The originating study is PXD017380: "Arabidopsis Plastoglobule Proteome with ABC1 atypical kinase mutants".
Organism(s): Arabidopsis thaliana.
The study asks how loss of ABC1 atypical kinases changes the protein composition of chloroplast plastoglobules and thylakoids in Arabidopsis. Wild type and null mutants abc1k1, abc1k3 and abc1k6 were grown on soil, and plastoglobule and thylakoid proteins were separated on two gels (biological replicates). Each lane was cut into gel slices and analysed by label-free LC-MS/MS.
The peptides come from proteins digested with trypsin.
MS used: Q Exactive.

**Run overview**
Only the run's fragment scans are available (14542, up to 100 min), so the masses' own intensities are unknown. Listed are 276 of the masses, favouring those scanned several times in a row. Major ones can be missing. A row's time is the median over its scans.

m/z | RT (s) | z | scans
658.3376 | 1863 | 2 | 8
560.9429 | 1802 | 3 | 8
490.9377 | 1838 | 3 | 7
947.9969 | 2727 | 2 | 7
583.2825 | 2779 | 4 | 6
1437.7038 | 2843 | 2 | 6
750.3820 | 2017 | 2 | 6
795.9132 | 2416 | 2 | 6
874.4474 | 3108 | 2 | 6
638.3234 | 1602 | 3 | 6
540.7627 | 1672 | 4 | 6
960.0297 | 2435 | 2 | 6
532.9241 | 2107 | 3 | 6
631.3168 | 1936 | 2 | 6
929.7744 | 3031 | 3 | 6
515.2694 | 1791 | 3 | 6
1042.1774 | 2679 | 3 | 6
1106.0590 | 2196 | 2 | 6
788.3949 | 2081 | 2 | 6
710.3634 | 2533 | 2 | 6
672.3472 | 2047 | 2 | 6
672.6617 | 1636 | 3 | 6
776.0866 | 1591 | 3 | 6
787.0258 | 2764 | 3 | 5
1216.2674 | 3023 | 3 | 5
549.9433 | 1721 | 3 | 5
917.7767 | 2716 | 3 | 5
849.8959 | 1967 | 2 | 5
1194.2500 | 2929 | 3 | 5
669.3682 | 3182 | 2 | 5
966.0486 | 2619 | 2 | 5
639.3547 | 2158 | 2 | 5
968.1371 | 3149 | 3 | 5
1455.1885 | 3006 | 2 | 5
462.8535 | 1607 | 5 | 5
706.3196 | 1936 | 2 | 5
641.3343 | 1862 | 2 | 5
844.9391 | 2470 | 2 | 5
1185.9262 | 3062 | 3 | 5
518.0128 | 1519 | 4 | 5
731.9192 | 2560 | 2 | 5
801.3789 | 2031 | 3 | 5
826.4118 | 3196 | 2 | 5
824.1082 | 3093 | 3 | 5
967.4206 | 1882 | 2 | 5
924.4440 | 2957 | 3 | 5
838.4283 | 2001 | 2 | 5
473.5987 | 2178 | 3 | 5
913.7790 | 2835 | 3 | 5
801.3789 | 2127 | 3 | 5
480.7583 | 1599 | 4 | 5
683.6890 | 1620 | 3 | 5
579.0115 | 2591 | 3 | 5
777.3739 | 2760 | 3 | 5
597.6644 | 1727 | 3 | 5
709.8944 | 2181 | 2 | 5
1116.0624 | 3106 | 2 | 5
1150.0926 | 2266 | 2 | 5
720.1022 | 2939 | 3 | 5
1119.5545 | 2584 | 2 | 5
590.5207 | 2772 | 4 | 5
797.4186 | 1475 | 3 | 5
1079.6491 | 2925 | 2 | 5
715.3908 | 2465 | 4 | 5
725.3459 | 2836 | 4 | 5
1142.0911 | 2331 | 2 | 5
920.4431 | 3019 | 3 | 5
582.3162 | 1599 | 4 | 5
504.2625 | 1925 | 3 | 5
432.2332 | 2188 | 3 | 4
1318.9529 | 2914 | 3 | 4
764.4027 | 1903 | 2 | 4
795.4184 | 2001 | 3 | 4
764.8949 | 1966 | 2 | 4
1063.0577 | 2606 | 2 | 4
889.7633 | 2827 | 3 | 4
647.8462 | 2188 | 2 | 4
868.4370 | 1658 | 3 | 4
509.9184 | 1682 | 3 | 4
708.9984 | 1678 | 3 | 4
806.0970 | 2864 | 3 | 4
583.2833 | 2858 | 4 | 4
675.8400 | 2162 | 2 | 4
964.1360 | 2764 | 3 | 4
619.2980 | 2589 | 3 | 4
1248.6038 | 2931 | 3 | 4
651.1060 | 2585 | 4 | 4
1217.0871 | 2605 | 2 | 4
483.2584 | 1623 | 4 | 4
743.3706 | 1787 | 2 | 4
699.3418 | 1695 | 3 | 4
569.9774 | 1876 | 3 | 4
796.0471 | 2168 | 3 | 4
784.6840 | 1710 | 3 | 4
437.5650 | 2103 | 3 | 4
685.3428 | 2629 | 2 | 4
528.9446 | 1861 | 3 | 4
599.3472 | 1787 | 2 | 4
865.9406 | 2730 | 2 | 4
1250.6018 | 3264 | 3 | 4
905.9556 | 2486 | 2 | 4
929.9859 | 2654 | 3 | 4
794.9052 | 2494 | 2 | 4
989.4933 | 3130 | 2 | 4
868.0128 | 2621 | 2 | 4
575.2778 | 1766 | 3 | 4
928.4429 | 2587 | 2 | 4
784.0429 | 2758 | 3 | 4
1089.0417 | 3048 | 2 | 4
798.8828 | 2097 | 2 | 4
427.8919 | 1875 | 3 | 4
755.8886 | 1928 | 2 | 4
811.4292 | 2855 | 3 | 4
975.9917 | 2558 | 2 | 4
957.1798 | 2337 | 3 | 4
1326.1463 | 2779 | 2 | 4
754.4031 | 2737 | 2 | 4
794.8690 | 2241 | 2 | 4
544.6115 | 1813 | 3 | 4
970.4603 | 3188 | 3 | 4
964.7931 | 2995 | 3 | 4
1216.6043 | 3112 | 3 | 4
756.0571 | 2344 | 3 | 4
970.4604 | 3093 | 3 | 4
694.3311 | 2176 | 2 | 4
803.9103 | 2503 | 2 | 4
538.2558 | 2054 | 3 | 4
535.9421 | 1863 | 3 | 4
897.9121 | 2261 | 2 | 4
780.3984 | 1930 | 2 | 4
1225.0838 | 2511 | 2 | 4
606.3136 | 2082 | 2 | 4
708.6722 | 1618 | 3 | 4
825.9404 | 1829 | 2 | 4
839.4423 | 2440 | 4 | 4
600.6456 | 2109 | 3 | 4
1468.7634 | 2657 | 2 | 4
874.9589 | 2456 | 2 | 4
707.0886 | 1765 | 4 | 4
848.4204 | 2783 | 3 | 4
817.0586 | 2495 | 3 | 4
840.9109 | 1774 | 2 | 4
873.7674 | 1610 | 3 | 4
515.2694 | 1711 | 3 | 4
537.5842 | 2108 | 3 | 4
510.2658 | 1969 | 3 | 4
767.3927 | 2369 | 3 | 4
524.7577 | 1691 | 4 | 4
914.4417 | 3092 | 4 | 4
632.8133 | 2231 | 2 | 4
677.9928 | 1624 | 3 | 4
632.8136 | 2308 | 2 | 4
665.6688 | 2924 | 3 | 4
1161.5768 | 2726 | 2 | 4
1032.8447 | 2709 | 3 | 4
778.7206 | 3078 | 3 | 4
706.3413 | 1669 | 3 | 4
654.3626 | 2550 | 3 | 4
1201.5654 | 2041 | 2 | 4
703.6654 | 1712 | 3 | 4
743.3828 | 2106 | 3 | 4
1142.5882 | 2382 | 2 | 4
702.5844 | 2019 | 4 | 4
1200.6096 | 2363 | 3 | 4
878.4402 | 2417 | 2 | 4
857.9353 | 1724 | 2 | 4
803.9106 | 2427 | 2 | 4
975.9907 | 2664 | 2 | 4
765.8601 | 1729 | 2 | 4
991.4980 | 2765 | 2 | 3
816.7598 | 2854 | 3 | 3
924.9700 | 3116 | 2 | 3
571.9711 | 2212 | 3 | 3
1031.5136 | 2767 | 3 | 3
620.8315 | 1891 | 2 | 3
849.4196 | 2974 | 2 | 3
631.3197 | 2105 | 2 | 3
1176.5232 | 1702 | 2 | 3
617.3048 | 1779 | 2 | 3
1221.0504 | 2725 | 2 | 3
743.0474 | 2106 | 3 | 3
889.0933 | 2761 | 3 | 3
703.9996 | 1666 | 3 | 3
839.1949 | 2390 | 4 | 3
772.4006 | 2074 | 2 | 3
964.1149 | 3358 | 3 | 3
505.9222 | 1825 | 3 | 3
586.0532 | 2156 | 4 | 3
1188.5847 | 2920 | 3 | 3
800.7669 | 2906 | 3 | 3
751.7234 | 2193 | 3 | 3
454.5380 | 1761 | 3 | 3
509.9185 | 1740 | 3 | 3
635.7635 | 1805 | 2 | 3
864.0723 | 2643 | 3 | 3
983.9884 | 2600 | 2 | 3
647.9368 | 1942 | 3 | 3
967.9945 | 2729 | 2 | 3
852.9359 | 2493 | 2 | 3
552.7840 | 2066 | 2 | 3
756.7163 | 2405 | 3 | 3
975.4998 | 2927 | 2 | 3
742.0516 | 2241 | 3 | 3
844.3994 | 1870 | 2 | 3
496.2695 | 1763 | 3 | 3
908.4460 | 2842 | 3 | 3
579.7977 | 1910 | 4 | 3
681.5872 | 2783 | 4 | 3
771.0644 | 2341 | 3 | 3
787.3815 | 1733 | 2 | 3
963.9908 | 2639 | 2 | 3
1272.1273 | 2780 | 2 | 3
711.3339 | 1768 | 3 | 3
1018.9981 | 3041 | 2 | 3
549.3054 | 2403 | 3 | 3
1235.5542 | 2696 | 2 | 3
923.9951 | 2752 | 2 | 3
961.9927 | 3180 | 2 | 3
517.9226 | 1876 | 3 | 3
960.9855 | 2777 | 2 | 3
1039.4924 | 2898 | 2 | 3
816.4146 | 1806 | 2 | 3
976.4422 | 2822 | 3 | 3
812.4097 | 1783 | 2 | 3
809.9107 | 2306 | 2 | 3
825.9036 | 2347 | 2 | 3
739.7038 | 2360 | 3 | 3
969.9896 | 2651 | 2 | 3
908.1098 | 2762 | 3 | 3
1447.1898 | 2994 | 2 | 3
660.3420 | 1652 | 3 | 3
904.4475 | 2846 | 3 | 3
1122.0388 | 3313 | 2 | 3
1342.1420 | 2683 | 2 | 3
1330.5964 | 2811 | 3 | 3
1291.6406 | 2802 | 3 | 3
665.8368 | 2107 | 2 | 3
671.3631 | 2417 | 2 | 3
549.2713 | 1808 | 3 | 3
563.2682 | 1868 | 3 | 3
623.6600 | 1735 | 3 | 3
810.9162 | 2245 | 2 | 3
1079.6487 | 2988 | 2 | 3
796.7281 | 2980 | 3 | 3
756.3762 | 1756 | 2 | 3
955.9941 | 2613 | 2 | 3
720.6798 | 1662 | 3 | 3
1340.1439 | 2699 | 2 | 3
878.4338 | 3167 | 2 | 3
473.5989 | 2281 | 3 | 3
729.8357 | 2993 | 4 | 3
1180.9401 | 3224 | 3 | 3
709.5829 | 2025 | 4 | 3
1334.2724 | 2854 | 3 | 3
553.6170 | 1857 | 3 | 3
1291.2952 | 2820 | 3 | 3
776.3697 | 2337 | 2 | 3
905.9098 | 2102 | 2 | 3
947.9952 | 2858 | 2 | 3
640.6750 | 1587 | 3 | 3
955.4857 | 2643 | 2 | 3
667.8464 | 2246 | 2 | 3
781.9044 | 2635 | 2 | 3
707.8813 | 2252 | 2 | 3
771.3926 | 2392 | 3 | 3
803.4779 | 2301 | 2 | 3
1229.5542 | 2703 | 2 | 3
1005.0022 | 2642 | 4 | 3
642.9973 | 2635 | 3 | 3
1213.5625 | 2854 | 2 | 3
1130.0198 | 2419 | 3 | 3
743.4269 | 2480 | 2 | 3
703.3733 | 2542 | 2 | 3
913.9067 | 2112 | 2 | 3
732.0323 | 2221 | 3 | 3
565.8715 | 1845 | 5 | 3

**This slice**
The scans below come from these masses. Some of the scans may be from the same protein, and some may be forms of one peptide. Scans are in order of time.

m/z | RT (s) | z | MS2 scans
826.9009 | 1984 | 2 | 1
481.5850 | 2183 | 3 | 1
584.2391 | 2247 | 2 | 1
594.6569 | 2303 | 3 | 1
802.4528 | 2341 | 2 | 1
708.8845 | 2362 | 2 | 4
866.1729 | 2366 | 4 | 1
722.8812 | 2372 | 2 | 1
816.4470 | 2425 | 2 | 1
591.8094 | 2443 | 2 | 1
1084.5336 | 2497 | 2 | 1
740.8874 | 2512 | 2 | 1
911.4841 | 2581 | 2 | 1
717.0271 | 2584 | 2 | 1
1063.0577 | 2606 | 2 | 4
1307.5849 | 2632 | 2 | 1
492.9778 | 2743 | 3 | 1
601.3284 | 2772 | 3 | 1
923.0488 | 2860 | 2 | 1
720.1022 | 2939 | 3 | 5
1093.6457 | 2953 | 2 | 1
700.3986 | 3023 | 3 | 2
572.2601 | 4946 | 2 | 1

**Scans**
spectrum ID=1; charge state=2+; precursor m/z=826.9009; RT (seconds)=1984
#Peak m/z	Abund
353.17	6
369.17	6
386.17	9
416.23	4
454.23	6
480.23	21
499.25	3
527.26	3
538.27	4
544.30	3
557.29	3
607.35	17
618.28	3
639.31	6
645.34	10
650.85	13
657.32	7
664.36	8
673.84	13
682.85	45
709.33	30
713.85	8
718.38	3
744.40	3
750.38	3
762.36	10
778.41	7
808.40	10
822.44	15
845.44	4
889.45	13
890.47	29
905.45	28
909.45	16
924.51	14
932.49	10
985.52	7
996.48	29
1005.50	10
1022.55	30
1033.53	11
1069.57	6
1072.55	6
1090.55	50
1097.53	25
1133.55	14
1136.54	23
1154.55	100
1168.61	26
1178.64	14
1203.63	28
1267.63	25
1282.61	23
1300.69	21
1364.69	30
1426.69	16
Proposed peptide: SSNPLGTSTVTQWM(+15.99)K
Confidence: high
Other possibilities: none
Source protein: Protein CHAPERONE-LIKE PROTEIN OF POR1, chloroplastic (AN1_LOCUS8468, A0A654EUN3)
Assignments: y10 (1154.55), y10-CH4SO (1090.55), y12 2+ (682.85), y12 (1364.69), y5 (709.33), y8 (996.48), y11-CH4SO (1203.63), y11 (1267.63), y9 (1097.53), y10-H2O (1136.54), y3 (480.23), y12-CH4SO (1300.69), y7 (909.45), y12-H2O 2+ (673.84), y12-CH4SO 2+ (650.85), y9-CH4SO (1033.53), y6 (808.40), y8-CH4SO (932.49), b4 (386.17), b7 (657.32), b7-H2O (639.31), y3-CH4SO (416.23), b6-H2O (538.27), b5 (499.25), y6-CH4SO (744.40)

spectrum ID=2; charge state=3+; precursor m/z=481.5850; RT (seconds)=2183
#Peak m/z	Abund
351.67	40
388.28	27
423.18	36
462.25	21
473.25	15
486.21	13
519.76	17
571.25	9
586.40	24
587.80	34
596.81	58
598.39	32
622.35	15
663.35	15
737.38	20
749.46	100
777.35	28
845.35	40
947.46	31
Proposed peptide: LHPGGPFDPLGLAK with an aluminium ion in place of three protons (+23.958 Da) (unlocalised)
Confidence: low
Other possibilities: none
Source protein: Chlorophyll a-b binding protein CP26, chloroplastic (LHCB5, Q9XF89), if the peptide is right
Assignments: y12 2+ (596.81), b8 (845.35), b8 2+ (423.18), y12-H2O 2+ (587.80), y6 (598.39), b5 (462.25), y7 (737.38), y10 2+ (519.76)

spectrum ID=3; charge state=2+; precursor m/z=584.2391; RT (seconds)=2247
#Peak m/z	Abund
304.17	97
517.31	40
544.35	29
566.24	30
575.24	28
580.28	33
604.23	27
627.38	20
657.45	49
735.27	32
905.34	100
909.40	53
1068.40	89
Proposed peptide: VYDWFEER and an aluminium ion in place of three protons (+23.958 Da), position not fixed by the fragments
Confidence: fairly high
Other possibilities: none
Source protein: Cytochrome b6 (petB, P56773)
Assignments: y6 (905.34), y2 (304.17), y7 (1068.40), y4 (580.28), b5 (735.27)

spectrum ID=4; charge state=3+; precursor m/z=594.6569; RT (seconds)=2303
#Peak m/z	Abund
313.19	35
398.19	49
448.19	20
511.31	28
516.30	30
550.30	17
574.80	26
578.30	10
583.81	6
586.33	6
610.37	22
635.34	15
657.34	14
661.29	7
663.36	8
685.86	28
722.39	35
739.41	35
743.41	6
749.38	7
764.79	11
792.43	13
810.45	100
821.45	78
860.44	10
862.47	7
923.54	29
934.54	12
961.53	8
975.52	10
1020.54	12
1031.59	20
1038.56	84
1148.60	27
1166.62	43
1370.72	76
Proposed peptide: VVNVGFQDIAEVIHNK
Confidence: high
Other possibilities: none
Source protein: hypothetical protein (AT9943_LOCUS10837, A0A7G2ELC8)
Assignments: y7 (810.45), y9 (1038.56), y12 (1370.72), y10 (1166.62), y6 (739.41), b3 (313.19), y6-NH3 (722.39), y8 (923.54), y4 (511.31), y12 2+ (685.86), y10-H2O (1148.60), y10-H2O 2+ (574.80), y5 (610.37), internal GFQD (448.19), y11 2+ (657.34), y7-H2O (792.43), y9-H2O (1020.54), y10 2+ (583.81)

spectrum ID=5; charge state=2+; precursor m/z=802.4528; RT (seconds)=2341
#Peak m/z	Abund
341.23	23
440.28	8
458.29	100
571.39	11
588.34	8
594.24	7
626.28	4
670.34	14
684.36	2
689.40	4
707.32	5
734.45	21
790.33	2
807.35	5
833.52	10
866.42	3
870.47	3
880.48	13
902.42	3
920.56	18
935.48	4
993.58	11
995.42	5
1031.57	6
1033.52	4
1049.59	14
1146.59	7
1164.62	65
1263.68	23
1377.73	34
Proposed peptide: LLNVDESVYIPITK
Confidence: high
Other possibilities: none
Source protein: Single-stranded DNA-binding protein WHY3, chloroplastic (WHY3, Q66GR6)
Assignments: y4 (458.29), y10 (1164.62), y12 (1377.73), y11 (1263.68), y6 (734.45), y8 (920.56), y9 (1049.59), y5 (571.39), y7 (833.52), b4 (440.28), b10 (1146.59), y9-H2O (1031.57), b9 (1033.52), b8 (870.47), b6 (684.36)

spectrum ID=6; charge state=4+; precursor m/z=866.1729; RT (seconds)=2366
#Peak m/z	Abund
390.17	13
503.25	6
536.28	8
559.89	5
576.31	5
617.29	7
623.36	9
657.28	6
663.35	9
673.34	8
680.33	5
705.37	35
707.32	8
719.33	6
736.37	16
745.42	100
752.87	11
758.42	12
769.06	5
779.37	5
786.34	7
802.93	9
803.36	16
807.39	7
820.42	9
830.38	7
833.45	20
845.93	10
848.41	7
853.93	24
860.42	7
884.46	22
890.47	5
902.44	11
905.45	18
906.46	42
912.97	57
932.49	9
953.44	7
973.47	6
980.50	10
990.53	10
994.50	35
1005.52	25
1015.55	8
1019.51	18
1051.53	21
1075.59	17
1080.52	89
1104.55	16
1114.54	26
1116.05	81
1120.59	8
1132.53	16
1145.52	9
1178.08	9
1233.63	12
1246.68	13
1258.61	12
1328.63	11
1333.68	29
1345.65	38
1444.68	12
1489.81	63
Proposed peptide: SEIPEYLNGEVAGDYGYDPFGLGK(+57.02)KPENFAK
Confidence: very low
Other possibilities: SEIPEYLNGEVAGDYGYDPFGLGKK(+57.02)PENFAK (very low)
Localization is not certain.
Source protein: Chlorophyll a-b binding protein CP26, chloroplastic (LHCB5, Q9XF89), if the peptide is right
Assignments for the first candidate: y13 2+ (745.42), y19 2+ (1080.52), y20 2+ (1116.05), y13 (1489.81), y16 2+ (912.97), y17 2+ (994.50), y6 (705.37), y15 2+ (884.46), y7 (833.45), y9 (1075.59), b10 (1132.53), y26-H2O 2+ (1444.68), y23 2+ (1258.61), y14 2+ (802.93), y11 2+ (623.36), internal PEYLN (617.29), internal IPEY (503.25), b6 (719.33)

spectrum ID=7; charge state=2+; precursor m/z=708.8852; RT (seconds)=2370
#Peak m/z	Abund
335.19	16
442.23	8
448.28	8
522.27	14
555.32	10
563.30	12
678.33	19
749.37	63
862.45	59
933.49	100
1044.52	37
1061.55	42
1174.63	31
Proposed peptide: LEIQAIADDITSK
Confidence: high
Other possibilities: none
Source protein: Cytochrome b6 (petB, P56773)
Assignments: y9 (933.49), y7 (749.37), y8 (862.45), y10 (1061.55), y10-NH3 (1044.52), y11 (1174.63), y6 (678.33), y3 (335.19), y10-H2O 2+ (522.27), y5 (563.30), b5 (555.32), y4 (448.28), internal EIQA (442.23)

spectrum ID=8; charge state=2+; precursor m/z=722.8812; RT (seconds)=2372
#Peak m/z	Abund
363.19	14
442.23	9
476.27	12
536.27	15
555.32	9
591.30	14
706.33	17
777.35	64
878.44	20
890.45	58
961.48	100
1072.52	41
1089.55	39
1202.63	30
Relative to scan 7, the neutral mass is about 27.99 Da heavier. Shared peaks include that scan's b5. Moved by the same mass: that scan's y3 to 363.19, y4 to 476.27, y5 to 591.30, y6 to 706.33, y8 to 890.45.
Proposed peptide: LEIQAIADDITS(+27.99)K
Confidence: low
Other possibilities: LEIQAIADDIT(+27.99)SK (very low)
Localization is not certain.
Source protein: Cytochrome b6 (petB, P56773)
Assignments for the first candidate: y9 (961.48), y8 (890.45), y10-NH3 (1072.52), y10 (1089.55), y11 (1202.63), y6 (706.33), y10-H2O 2+ (536.27), y5 (591.30), y3 (363.19), y4 (476.27), b5 (555.32), internal EIQA (442.23)

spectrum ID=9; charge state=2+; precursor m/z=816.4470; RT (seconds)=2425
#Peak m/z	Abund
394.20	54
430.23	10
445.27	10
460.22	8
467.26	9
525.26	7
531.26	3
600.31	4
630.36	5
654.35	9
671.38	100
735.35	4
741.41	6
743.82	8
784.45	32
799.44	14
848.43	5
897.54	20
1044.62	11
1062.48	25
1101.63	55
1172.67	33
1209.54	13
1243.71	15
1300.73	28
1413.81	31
Proposed peptide: AM(+15.99)LGAAGFIIPEALNK
Confidence: high
Other possibilities: none
Source protein: Chlorophyll a-b binding protein CP26, chloroplastic (LHCB5, Q9XF89)
Assignments: y6 (671.38), y10 (1101.63), y11 (1172.67), y7 (784.45), y14 (1413.81), y13 (1300.73), y8 (897.54), y12 (1243.71), y9 (1044.62), y4 (445.27), b6-CH4SO (467.26), y6-NH3 (654.35), b5 (460.22), b9 (848.43), b8 (735.35), b6 (531.26)

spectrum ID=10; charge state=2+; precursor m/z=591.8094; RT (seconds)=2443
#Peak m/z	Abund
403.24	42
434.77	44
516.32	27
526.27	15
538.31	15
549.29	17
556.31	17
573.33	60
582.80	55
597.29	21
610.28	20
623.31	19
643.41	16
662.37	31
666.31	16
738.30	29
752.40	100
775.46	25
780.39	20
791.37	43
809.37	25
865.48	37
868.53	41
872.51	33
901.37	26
Proposed peptide: IFLPDGLLDR and an aluminium ion in place of three protons (+23.958 Da), position not fixed by the fragments
Confidence: low
Other possibilities: none
Source protein: Chlorophyll a-b binding protein CP26, chloroplastic (LHCB5, Q9XF89), if the peptide is right
Assignments: y5 (573.33), p-H2O 2+ (582.80), y7-H2O (791.37), y4 (516.32), y7 (809.37), b7 (780.39), b5 (610.28), y5-NH3 (556.31), y9-H2O 2+ (526.27)

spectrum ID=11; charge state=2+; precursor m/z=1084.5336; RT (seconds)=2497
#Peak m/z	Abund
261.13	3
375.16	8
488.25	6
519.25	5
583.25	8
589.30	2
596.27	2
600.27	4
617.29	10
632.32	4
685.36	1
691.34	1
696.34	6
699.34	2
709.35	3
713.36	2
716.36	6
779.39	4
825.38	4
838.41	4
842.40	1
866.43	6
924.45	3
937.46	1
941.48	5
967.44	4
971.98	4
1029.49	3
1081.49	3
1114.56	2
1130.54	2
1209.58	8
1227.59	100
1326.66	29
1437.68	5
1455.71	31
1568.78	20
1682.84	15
Proposed peptide: GPAPYNLEVPTYSFLEENK
Confidence: high
Other possibilities: none
Source protein: Cytochrome b-c1 complex subunit Rieske-1, mitochondrial (UCR1-1, Q94JS0) (or a close relative)
Assignments: y10 (1227.59), y12 (1455.71), y11 (1326.66), y13 (1568.78), y14 (1682.84), internal PYNLE (617.29), y10-H2O (1209.58), b6-NH3 (583.25), b7-NH3 (696.34), y7 (866.43), internal PYNLEV (716.36), internal PYNL (488.25), y12-H2O (1437.68), b9 (941.48), y4 (519.25), y6 (779.39), y16 2+ (971.98), b8-NH3 (825.38), y5 (632.32), b6 (600.27), y8 (1029.49), b9-NH3 (924.45), internal PTYSFL (709.35), b7 (713.36), y9 (1130.54), internal PTYSF (596.27), b8 (842.40)

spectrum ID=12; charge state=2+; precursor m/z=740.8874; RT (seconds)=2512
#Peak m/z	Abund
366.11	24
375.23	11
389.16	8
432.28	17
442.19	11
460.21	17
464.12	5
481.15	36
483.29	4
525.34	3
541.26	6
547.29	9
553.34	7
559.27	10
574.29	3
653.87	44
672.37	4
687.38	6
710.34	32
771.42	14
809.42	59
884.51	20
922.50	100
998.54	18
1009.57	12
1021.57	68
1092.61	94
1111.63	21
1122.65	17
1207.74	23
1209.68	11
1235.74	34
Proposed peptide: DSSVAVIVYDVASR
Confidence: fairly high
Other possibilities: none
Source protein: Ras-related protein RABH1b (RABH1B, O80501)
Assignments: y8 (922.50), y10 (1092.61), y9 (1021.57), y7 (809.42), y6 (710.34), b5 (460.21), b8 (771.42), b5-H2O (442.19), b6 (559.27), y5 (547.29), b4 (389.16), b6-H2O (541.26), b7 (672.37)

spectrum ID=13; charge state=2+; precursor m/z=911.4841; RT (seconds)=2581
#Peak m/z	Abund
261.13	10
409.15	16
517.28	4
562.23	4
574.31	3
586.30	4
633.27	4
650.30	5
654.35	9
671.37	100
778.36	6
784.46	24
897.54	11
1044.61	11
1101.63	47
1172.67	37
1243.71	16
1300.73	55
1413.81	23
Against scan 9, this peptide measures about 190.07 Da heavier. Shared peaks include scan 9's y7, y8, y9, y10, y11, y12, y13 and y14. Moved by the same mass: scan 9's b5 to 650.30 (b6 here).
Proposed peptide: W(+3.99)AM(+15.99)LGAAGFIIPEALNK
Confidence: fairly high
Other possibilities: none
Source protein: Chlorophyll a-b binding protein CP26, chloroplastic (LHCB5, Q9XF89)
Assignments: y6 (671.37), y13 (1300.73), y10 (1101.63), y11 (1172.67), y7 (784.46), y14 (1413.81), y12 (1243.71), b3 (409.15), y8 (897.54), y9 (1044.61), y6-NH3 (654.35), b8 (778.36), b6 (650.30), b6-CH4SO (586.30)

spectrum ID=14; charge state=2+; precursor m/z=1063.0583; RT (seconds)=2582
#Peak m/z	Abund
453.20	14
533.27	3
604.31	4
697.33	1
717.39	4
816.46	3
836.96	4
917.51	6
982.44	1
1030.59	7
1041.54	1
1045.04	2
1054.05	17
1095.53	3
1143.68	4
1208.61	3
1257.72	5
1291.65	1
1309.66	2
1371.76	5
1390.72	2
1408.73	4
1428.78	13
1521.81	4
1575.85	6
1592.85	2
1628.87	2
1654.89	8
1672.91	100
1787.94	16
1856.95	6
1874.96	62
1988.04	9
Proposed peptide: HLSDPFGNNLLTVIAGTAER
Confidence: high
Other possibilities: none
Source protein: Chlorophyll a-b binding protein CP26, chloroplastic (LHCB5, Q9XF89)
Assignments: y16 (1672.91), y18 (1874.96), p-H2O 2+ (1054.05), y17 (1787.94), y14 (1428.78), y19 (1988.04), y16-H2O (1654.89), y10 (1030.59), y9 (917.51), y18-H2O (1856.95), y15 (1575.85), y12 (1257.72), y13 (1371.76), y7 (717.39), y6 (604.31), y16 2+ (836.96), b13 (1408.73), b14 (1521.81), y11 (1143.68), b11 (1208.61), b10 (1095.53), y8 (816.46), y5 (533.27), b15 (1592.85), b12 (1309.66), b13-H2O (1390.72), b6 (697.33), b9 (982.44), b12-H2O (1291.65)

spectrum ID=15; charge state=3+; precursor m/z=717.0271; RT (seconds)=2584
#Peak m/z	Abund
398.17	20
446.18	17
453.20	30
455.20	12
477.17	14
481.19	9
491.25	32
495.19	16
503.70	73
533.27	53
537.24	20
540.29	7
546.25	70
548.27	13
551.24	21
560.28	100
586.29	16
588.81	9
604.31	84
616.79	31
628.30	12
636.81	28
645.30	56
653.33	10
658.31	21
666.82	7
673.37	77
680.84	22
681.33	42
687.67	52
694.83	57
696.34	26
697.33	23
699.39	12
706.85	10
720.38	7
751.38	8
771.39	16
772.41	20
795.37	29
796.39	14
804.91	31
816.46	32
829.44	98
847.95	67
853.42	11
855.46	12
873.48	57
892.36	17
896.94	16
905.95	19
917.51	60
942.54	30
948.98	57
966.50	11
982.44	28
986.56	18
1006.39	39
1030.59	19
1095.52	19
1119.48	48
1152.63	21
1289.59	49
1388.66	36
Proposed peptide: HLSDPFGNNLLTVIAGTAER with an aluminium ion in place of three protons (+23.958 Da); the site is not settled
Confidence: low
Other possibilities: none
Source protein: Chlorophyll a-b binding protein CP26, chloroplastic (LHCB5, Q9XF89), if the peptide is right
Assignments: y6 (604.31), b9 2+ (503.70), y9 (917.51), y5 (533.27), b10 (1119.48), b9 (1006.39), y8 (816.46), b11 2+ (616.79), b10-H2O 2+ (551.24), b12-H2O 2+ (658.31), y10 (1030.59), b8 (892.36), b9-NH3 2+ (495.19), y6-H2O (586.29), b4 (477.17)

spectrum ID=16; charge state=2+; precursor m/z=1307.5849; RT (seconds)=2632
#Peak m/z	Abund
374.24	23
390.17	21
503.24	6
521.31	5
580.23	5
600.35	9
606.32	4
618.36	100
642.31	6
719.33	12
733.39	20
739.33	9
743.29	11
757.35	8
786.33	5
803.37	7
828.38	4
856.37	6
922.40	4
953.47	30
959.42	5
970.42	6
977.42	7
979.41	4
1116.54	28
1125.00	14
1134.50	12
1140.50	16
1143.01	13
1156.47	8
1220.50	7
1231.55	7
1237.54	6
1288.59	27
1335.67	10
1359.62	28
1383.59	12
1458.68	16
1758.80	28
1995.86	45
Proposed peptide: SEIPEYLNGEVAGDYGYDPFGLGK, carrying an aluminium ion in place of three protons (+23.958 Da) at an undetermined site
Confidence: fairly high
Other possibilities: none
Source protein: Chlorophyll a-b binding protein CP26, chloroplastic (LHCB5, Q9XF89)
Assignments: y6 (618.36), y9 (953.47), y13 (1359.62), y10 (1116.54), y17 (1758.80), y12 (1288.59), y4 (374.24), internal PEY (390.17), y7 (733.39), y14 (1458.68), b13 (1383.59), b6 (743.29), b10 (1156.47), y11 (1231.55), b8 (970.42), b7 (856.37), b11-H2O (1237.54), b5 (580.23), y5 (521.31), a7 (828.38)

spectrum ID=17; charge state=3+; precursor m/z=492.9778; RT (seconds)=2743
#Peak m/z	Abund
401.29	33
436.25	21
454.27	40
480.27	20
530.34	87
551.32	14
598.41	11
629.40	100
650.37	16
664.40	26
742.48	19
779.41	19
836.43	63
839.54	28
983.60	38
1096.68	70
Proposed peptide: AIPVIGSPLVELLR
Confidence: high
Other possibilities: none
Source protein: Cytochrome b6 (petB, P56773)
Assignments: y5 (629.40), y4 (530.34), y10 (1096.68), internal PVIGS (454.27), y9 (983.60), y3 (401.29), y7 (839.54), y6 (742.48), internal PVIGSP (551.32)

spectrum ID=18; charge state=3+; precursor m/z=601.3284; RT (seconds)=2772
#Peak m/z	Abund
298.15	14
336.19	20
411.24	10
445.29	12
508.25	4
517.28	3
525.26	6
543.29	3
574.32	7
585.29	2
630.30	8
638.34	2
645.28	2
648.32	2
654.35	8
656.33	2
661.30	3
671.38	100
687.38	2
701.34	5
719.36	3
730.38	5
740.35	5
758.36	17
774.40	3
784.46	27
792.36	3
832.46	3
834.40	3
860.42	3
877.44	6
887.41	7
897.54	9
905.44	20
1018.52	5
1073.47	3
Against scan 13, this peptide measures about 19.99 Da lighter. Recurring here: that scan's y6, y7 and y8. Moved by the same mass: that scan's b6 to 630.30, b8 to 758.36.
Proposed peptide: WAMLGAAGFIIPEALNK
Confidence: fairly high
Other possibilities: none
Source protein: Chlorophyll a-b binding protein CP26, chloroplastic (LHCB5, Q9XF89)
Assignments: y6 (671.38), y7 (784.46), b9 (905.44), y6 2+ (336.19), b8 (758.36), y8 (897.54), b6 (630.30), y6-NH3 (654.35), b9-H2O (887.41), y5 (574.32), a9 (877.44), b10 (1018.52), b8-H2O (740.35), b7 (701.34), a8 (730.38)

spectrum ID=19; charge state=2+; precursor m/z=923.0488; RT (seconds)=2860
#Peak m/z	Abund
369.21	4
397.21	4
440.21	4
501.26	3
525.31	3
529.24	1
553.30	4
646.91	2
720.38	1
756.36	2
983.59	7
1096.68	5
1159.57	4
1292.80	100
Proposed peptide: GVPDAIPVIGSPLVELLR
Confidence: low
Other possibilities: none
Source protein: Cytochrome b6 (petB, P56773), if the peptide is right
Assignments: y12 (1292.80), y9 (983.59), y10 (1096.68), internal PDAI (397.21), b5 (440.21), b6 (553.30), y12 2+ (646.91)

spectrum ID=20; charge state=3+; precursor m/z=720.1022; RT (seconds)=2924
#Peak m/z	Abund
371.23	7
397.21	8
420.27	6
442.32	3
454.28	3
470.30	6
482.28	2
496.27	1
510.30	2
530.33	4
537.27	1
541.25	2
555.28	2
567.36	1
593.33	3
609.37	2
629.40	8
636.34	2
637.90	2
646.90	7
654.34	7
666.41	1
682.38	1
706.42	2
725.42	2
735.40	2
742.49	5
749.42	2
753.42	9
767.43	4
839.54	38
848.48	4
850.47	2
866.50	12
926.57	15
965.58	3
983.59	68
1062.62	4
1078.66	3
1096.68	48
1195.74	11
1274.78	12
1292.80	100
Compared with scan 17, the neutral mass is about 681.37 Da heavier. Shared peaks include that scan's y4, y5, y6, y7, y9 and y10.
Proposed peptide: IVTGVPDAIPVIGSPLVELLR
Confidence: high
Other possibilities: none
Source protein: Cytochrome b6 (petB, P56773)
Assignments: y12 (1292.80), y9 (983.59), y10 (1096.68), y7 (839.54), y8 (926.57), y12-H2O (1274.78), b9 (866.50), y11 (1195.74), b8 (753.42), internal PDAI (397.21), y5 (629.40), y12 2+ (646.90), b4 (371.23), y7 2+ (420.27), y6 (742.49), y4 (530.33), b11 (1062.62), y10-H2O (1078.66), y9-H2O (965.58), internal PDAIPV (593.33), b8-H2O (735.40), y12-H2O 2+ (637.90), a8 (725.42), b7 (682.38)

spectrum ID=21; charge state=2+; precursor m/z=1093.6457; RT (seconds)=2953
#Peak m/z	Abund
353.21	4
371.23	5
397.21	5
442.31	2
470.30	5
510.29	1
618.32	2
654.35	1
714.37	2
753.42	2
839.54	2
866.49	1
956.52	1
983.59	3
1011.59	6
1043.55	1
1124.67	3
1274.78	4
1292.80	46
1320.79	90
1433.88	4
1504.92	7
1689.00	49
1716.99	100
Proposed peptide: IVTGVPDAIPVIGS(+27.99)PLVELLR
Confidence: low
Other possibilities: none
Source protein: Cytochrome b6 (petB, P56773), if the peptide is right
Assignments: y16 (1716.99), y12 (1320.79), y14 (1504.92), y9 (1011.59), b4 (371.23), internal PDAI (397.21), b5 (470.30), y13 (1433.88), b4-H2O (353.21), y10 (1124.67), b8 (753.42), y7 (839.54), b9 (866.49)

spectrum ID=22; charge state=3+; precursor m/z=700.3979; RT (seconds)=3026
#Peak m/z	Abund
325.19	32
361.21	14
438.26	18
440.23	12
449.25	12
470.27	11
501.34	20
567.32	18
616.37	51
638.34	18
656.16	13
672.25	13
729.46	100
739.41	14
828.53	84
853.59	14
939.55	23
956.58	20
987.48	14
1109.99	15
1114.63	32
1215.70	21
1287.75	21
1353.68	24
Proposed peptide: VFPVGAIEATGTQVLDQILK
Confidence: fairly high
Other possibilities: none
Source protein: Uncharacterized protein T32M21_40 (T32M21_40, Q9LZ81)
Assignments: y6 (729.46), y7 (828.53), y5 (616.37), y10 (1114.63), internal PVGA (325.19), b14-NH3 (1353.68), y8-NH3 (939.55), y11 (1215.70), y4 (501.34), y8 (956.58)

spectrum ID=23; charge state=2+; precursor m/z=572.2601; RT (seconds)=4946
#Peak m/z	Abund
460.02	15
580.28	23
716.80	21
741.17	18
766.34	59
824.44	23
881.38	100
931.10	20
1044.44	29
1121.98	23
Compared with scan 3, the neutral mass is about 23.96 Da lighter. Shared peaks include that scan's y4. Moved by the same mass: scan 3's y6 to 881.38, y7 to 1044.44.
Proposed peptide: VYDWFEER
Confidence: high
Other possibilities: none
Source protein: Cytochrome b6 (petB, P56773)
Assignments: y6 (881.38), y5 (766.34), y7 (1044.44), y4 (580.28)

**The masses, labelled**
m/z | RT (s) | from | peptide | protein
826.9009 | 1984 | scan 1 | SSNPLGTSTVTQWM(+15.99)K | Protein CHAPERONE-LIKE PROTEIN OF POR1, chloroplastic (A0A654EUN3)
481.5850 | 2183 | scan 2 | LHPGGPFDPLGLAK and an aluminium ion in place of three protons (+23.958 Da), position not fixed by the fragments (only a guess) | LHCB5, if the peptide is right
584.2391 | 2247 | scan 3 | VYDWFEER plus an aluminium ion in place of three protons (+23.958 Da), site not determined | petB
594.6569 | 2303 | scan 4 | VVNVGFQDIAEVIHNK | hypothetical protein (A0A7G2ELC8)
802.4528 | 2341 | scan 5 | LLNVDESVYIPITK | WHY3
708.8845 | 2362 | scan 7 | LEIQAIADDITSK | petB
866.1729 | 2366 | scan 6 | SEIPEYLNGEVAGDYGYDPFGLGK(+57.02)KPENFAK (only a guess) | LHCB5, if the peptide is right
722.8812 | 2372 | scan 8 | LEIQAIADDITS(+27.99)K (site uncertain) | petB
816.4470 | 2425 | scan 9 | AM(+15.99)LGAAGFIIPEALNK | LHCB5
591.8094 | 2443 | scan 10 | IFLPDGLLDR with an aluminium ion in place of three protons (+23.958 Da); the site is not settled (only a guess) | LHCB5, if the peptide is right
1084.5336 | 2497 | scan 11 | GPAPYNLEVPTYSFLEENK | UCR1-1 (or a close relative)
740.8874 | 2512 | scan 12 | DSSVAVIVYDVASR | RABH1B
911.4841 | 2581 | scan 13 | W(+3.99)AM(+15.99)LGAAGFIIPEALNK | LHCB5
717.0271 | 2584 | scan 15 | HLSDPFGNNLLTVIAGTAER with an aluminium ion in place of three protons (+23.958 Da); the site is not settled (only a guess) | LHCB5, if the peptide is right
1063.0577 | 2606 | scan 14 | HLSDPFGNNLLTVIAGTAER | LHCB5
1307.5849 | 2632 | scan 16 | SEIPEYLNGEVAGDYGYDPFGLGK with an aluminium ion in place of three protons (+23.958 Da); the site is not settled | LHCB5
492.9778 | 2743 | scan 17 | AIPVIGSPLVELLR | petB
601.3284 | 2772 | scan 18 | WAMLGAAGFIIPEALNK | LHCB5
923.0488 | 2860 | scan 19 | GVPDAIPVIGSPLVELLR (uncertain) | petB, if the peptide is right
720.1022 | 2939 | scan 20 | IVTGVPDAIPVIGSPLVELLR | petB
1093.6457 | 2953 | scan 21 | IVTGVPDAIPVIGS(+27.99)PLVELLR (only a guess) | petB, if the peptide is right
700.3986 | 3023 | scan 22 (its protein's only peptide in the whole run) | VFPVGAIEATGTQVLDQILK | Uncharacterized protein T32M21_40 (Q9LZ81) (rests on one peptide)
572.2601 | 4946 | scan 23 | VYDWFEER | petB

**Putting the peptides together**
- Scans 3, 7, 8, 17, 20 and 23: 4 peptides of Cytochrome b6 (petB, P56773). These scans cover residues 4-24 and 150-170 of its 215 residues. Scans 19 and 21 may belong here too.
- Scans 9, 13, 14, 16 and 18: 4 peptides of Chlorophyll a-b binding protein CP26, chloroplastic (LHCB5, Q9XF89). These scans cover residues 79-102, 120-136 and 257-276 of its 280 residues. Scans 2, 6, 10 and 15 may belong here too.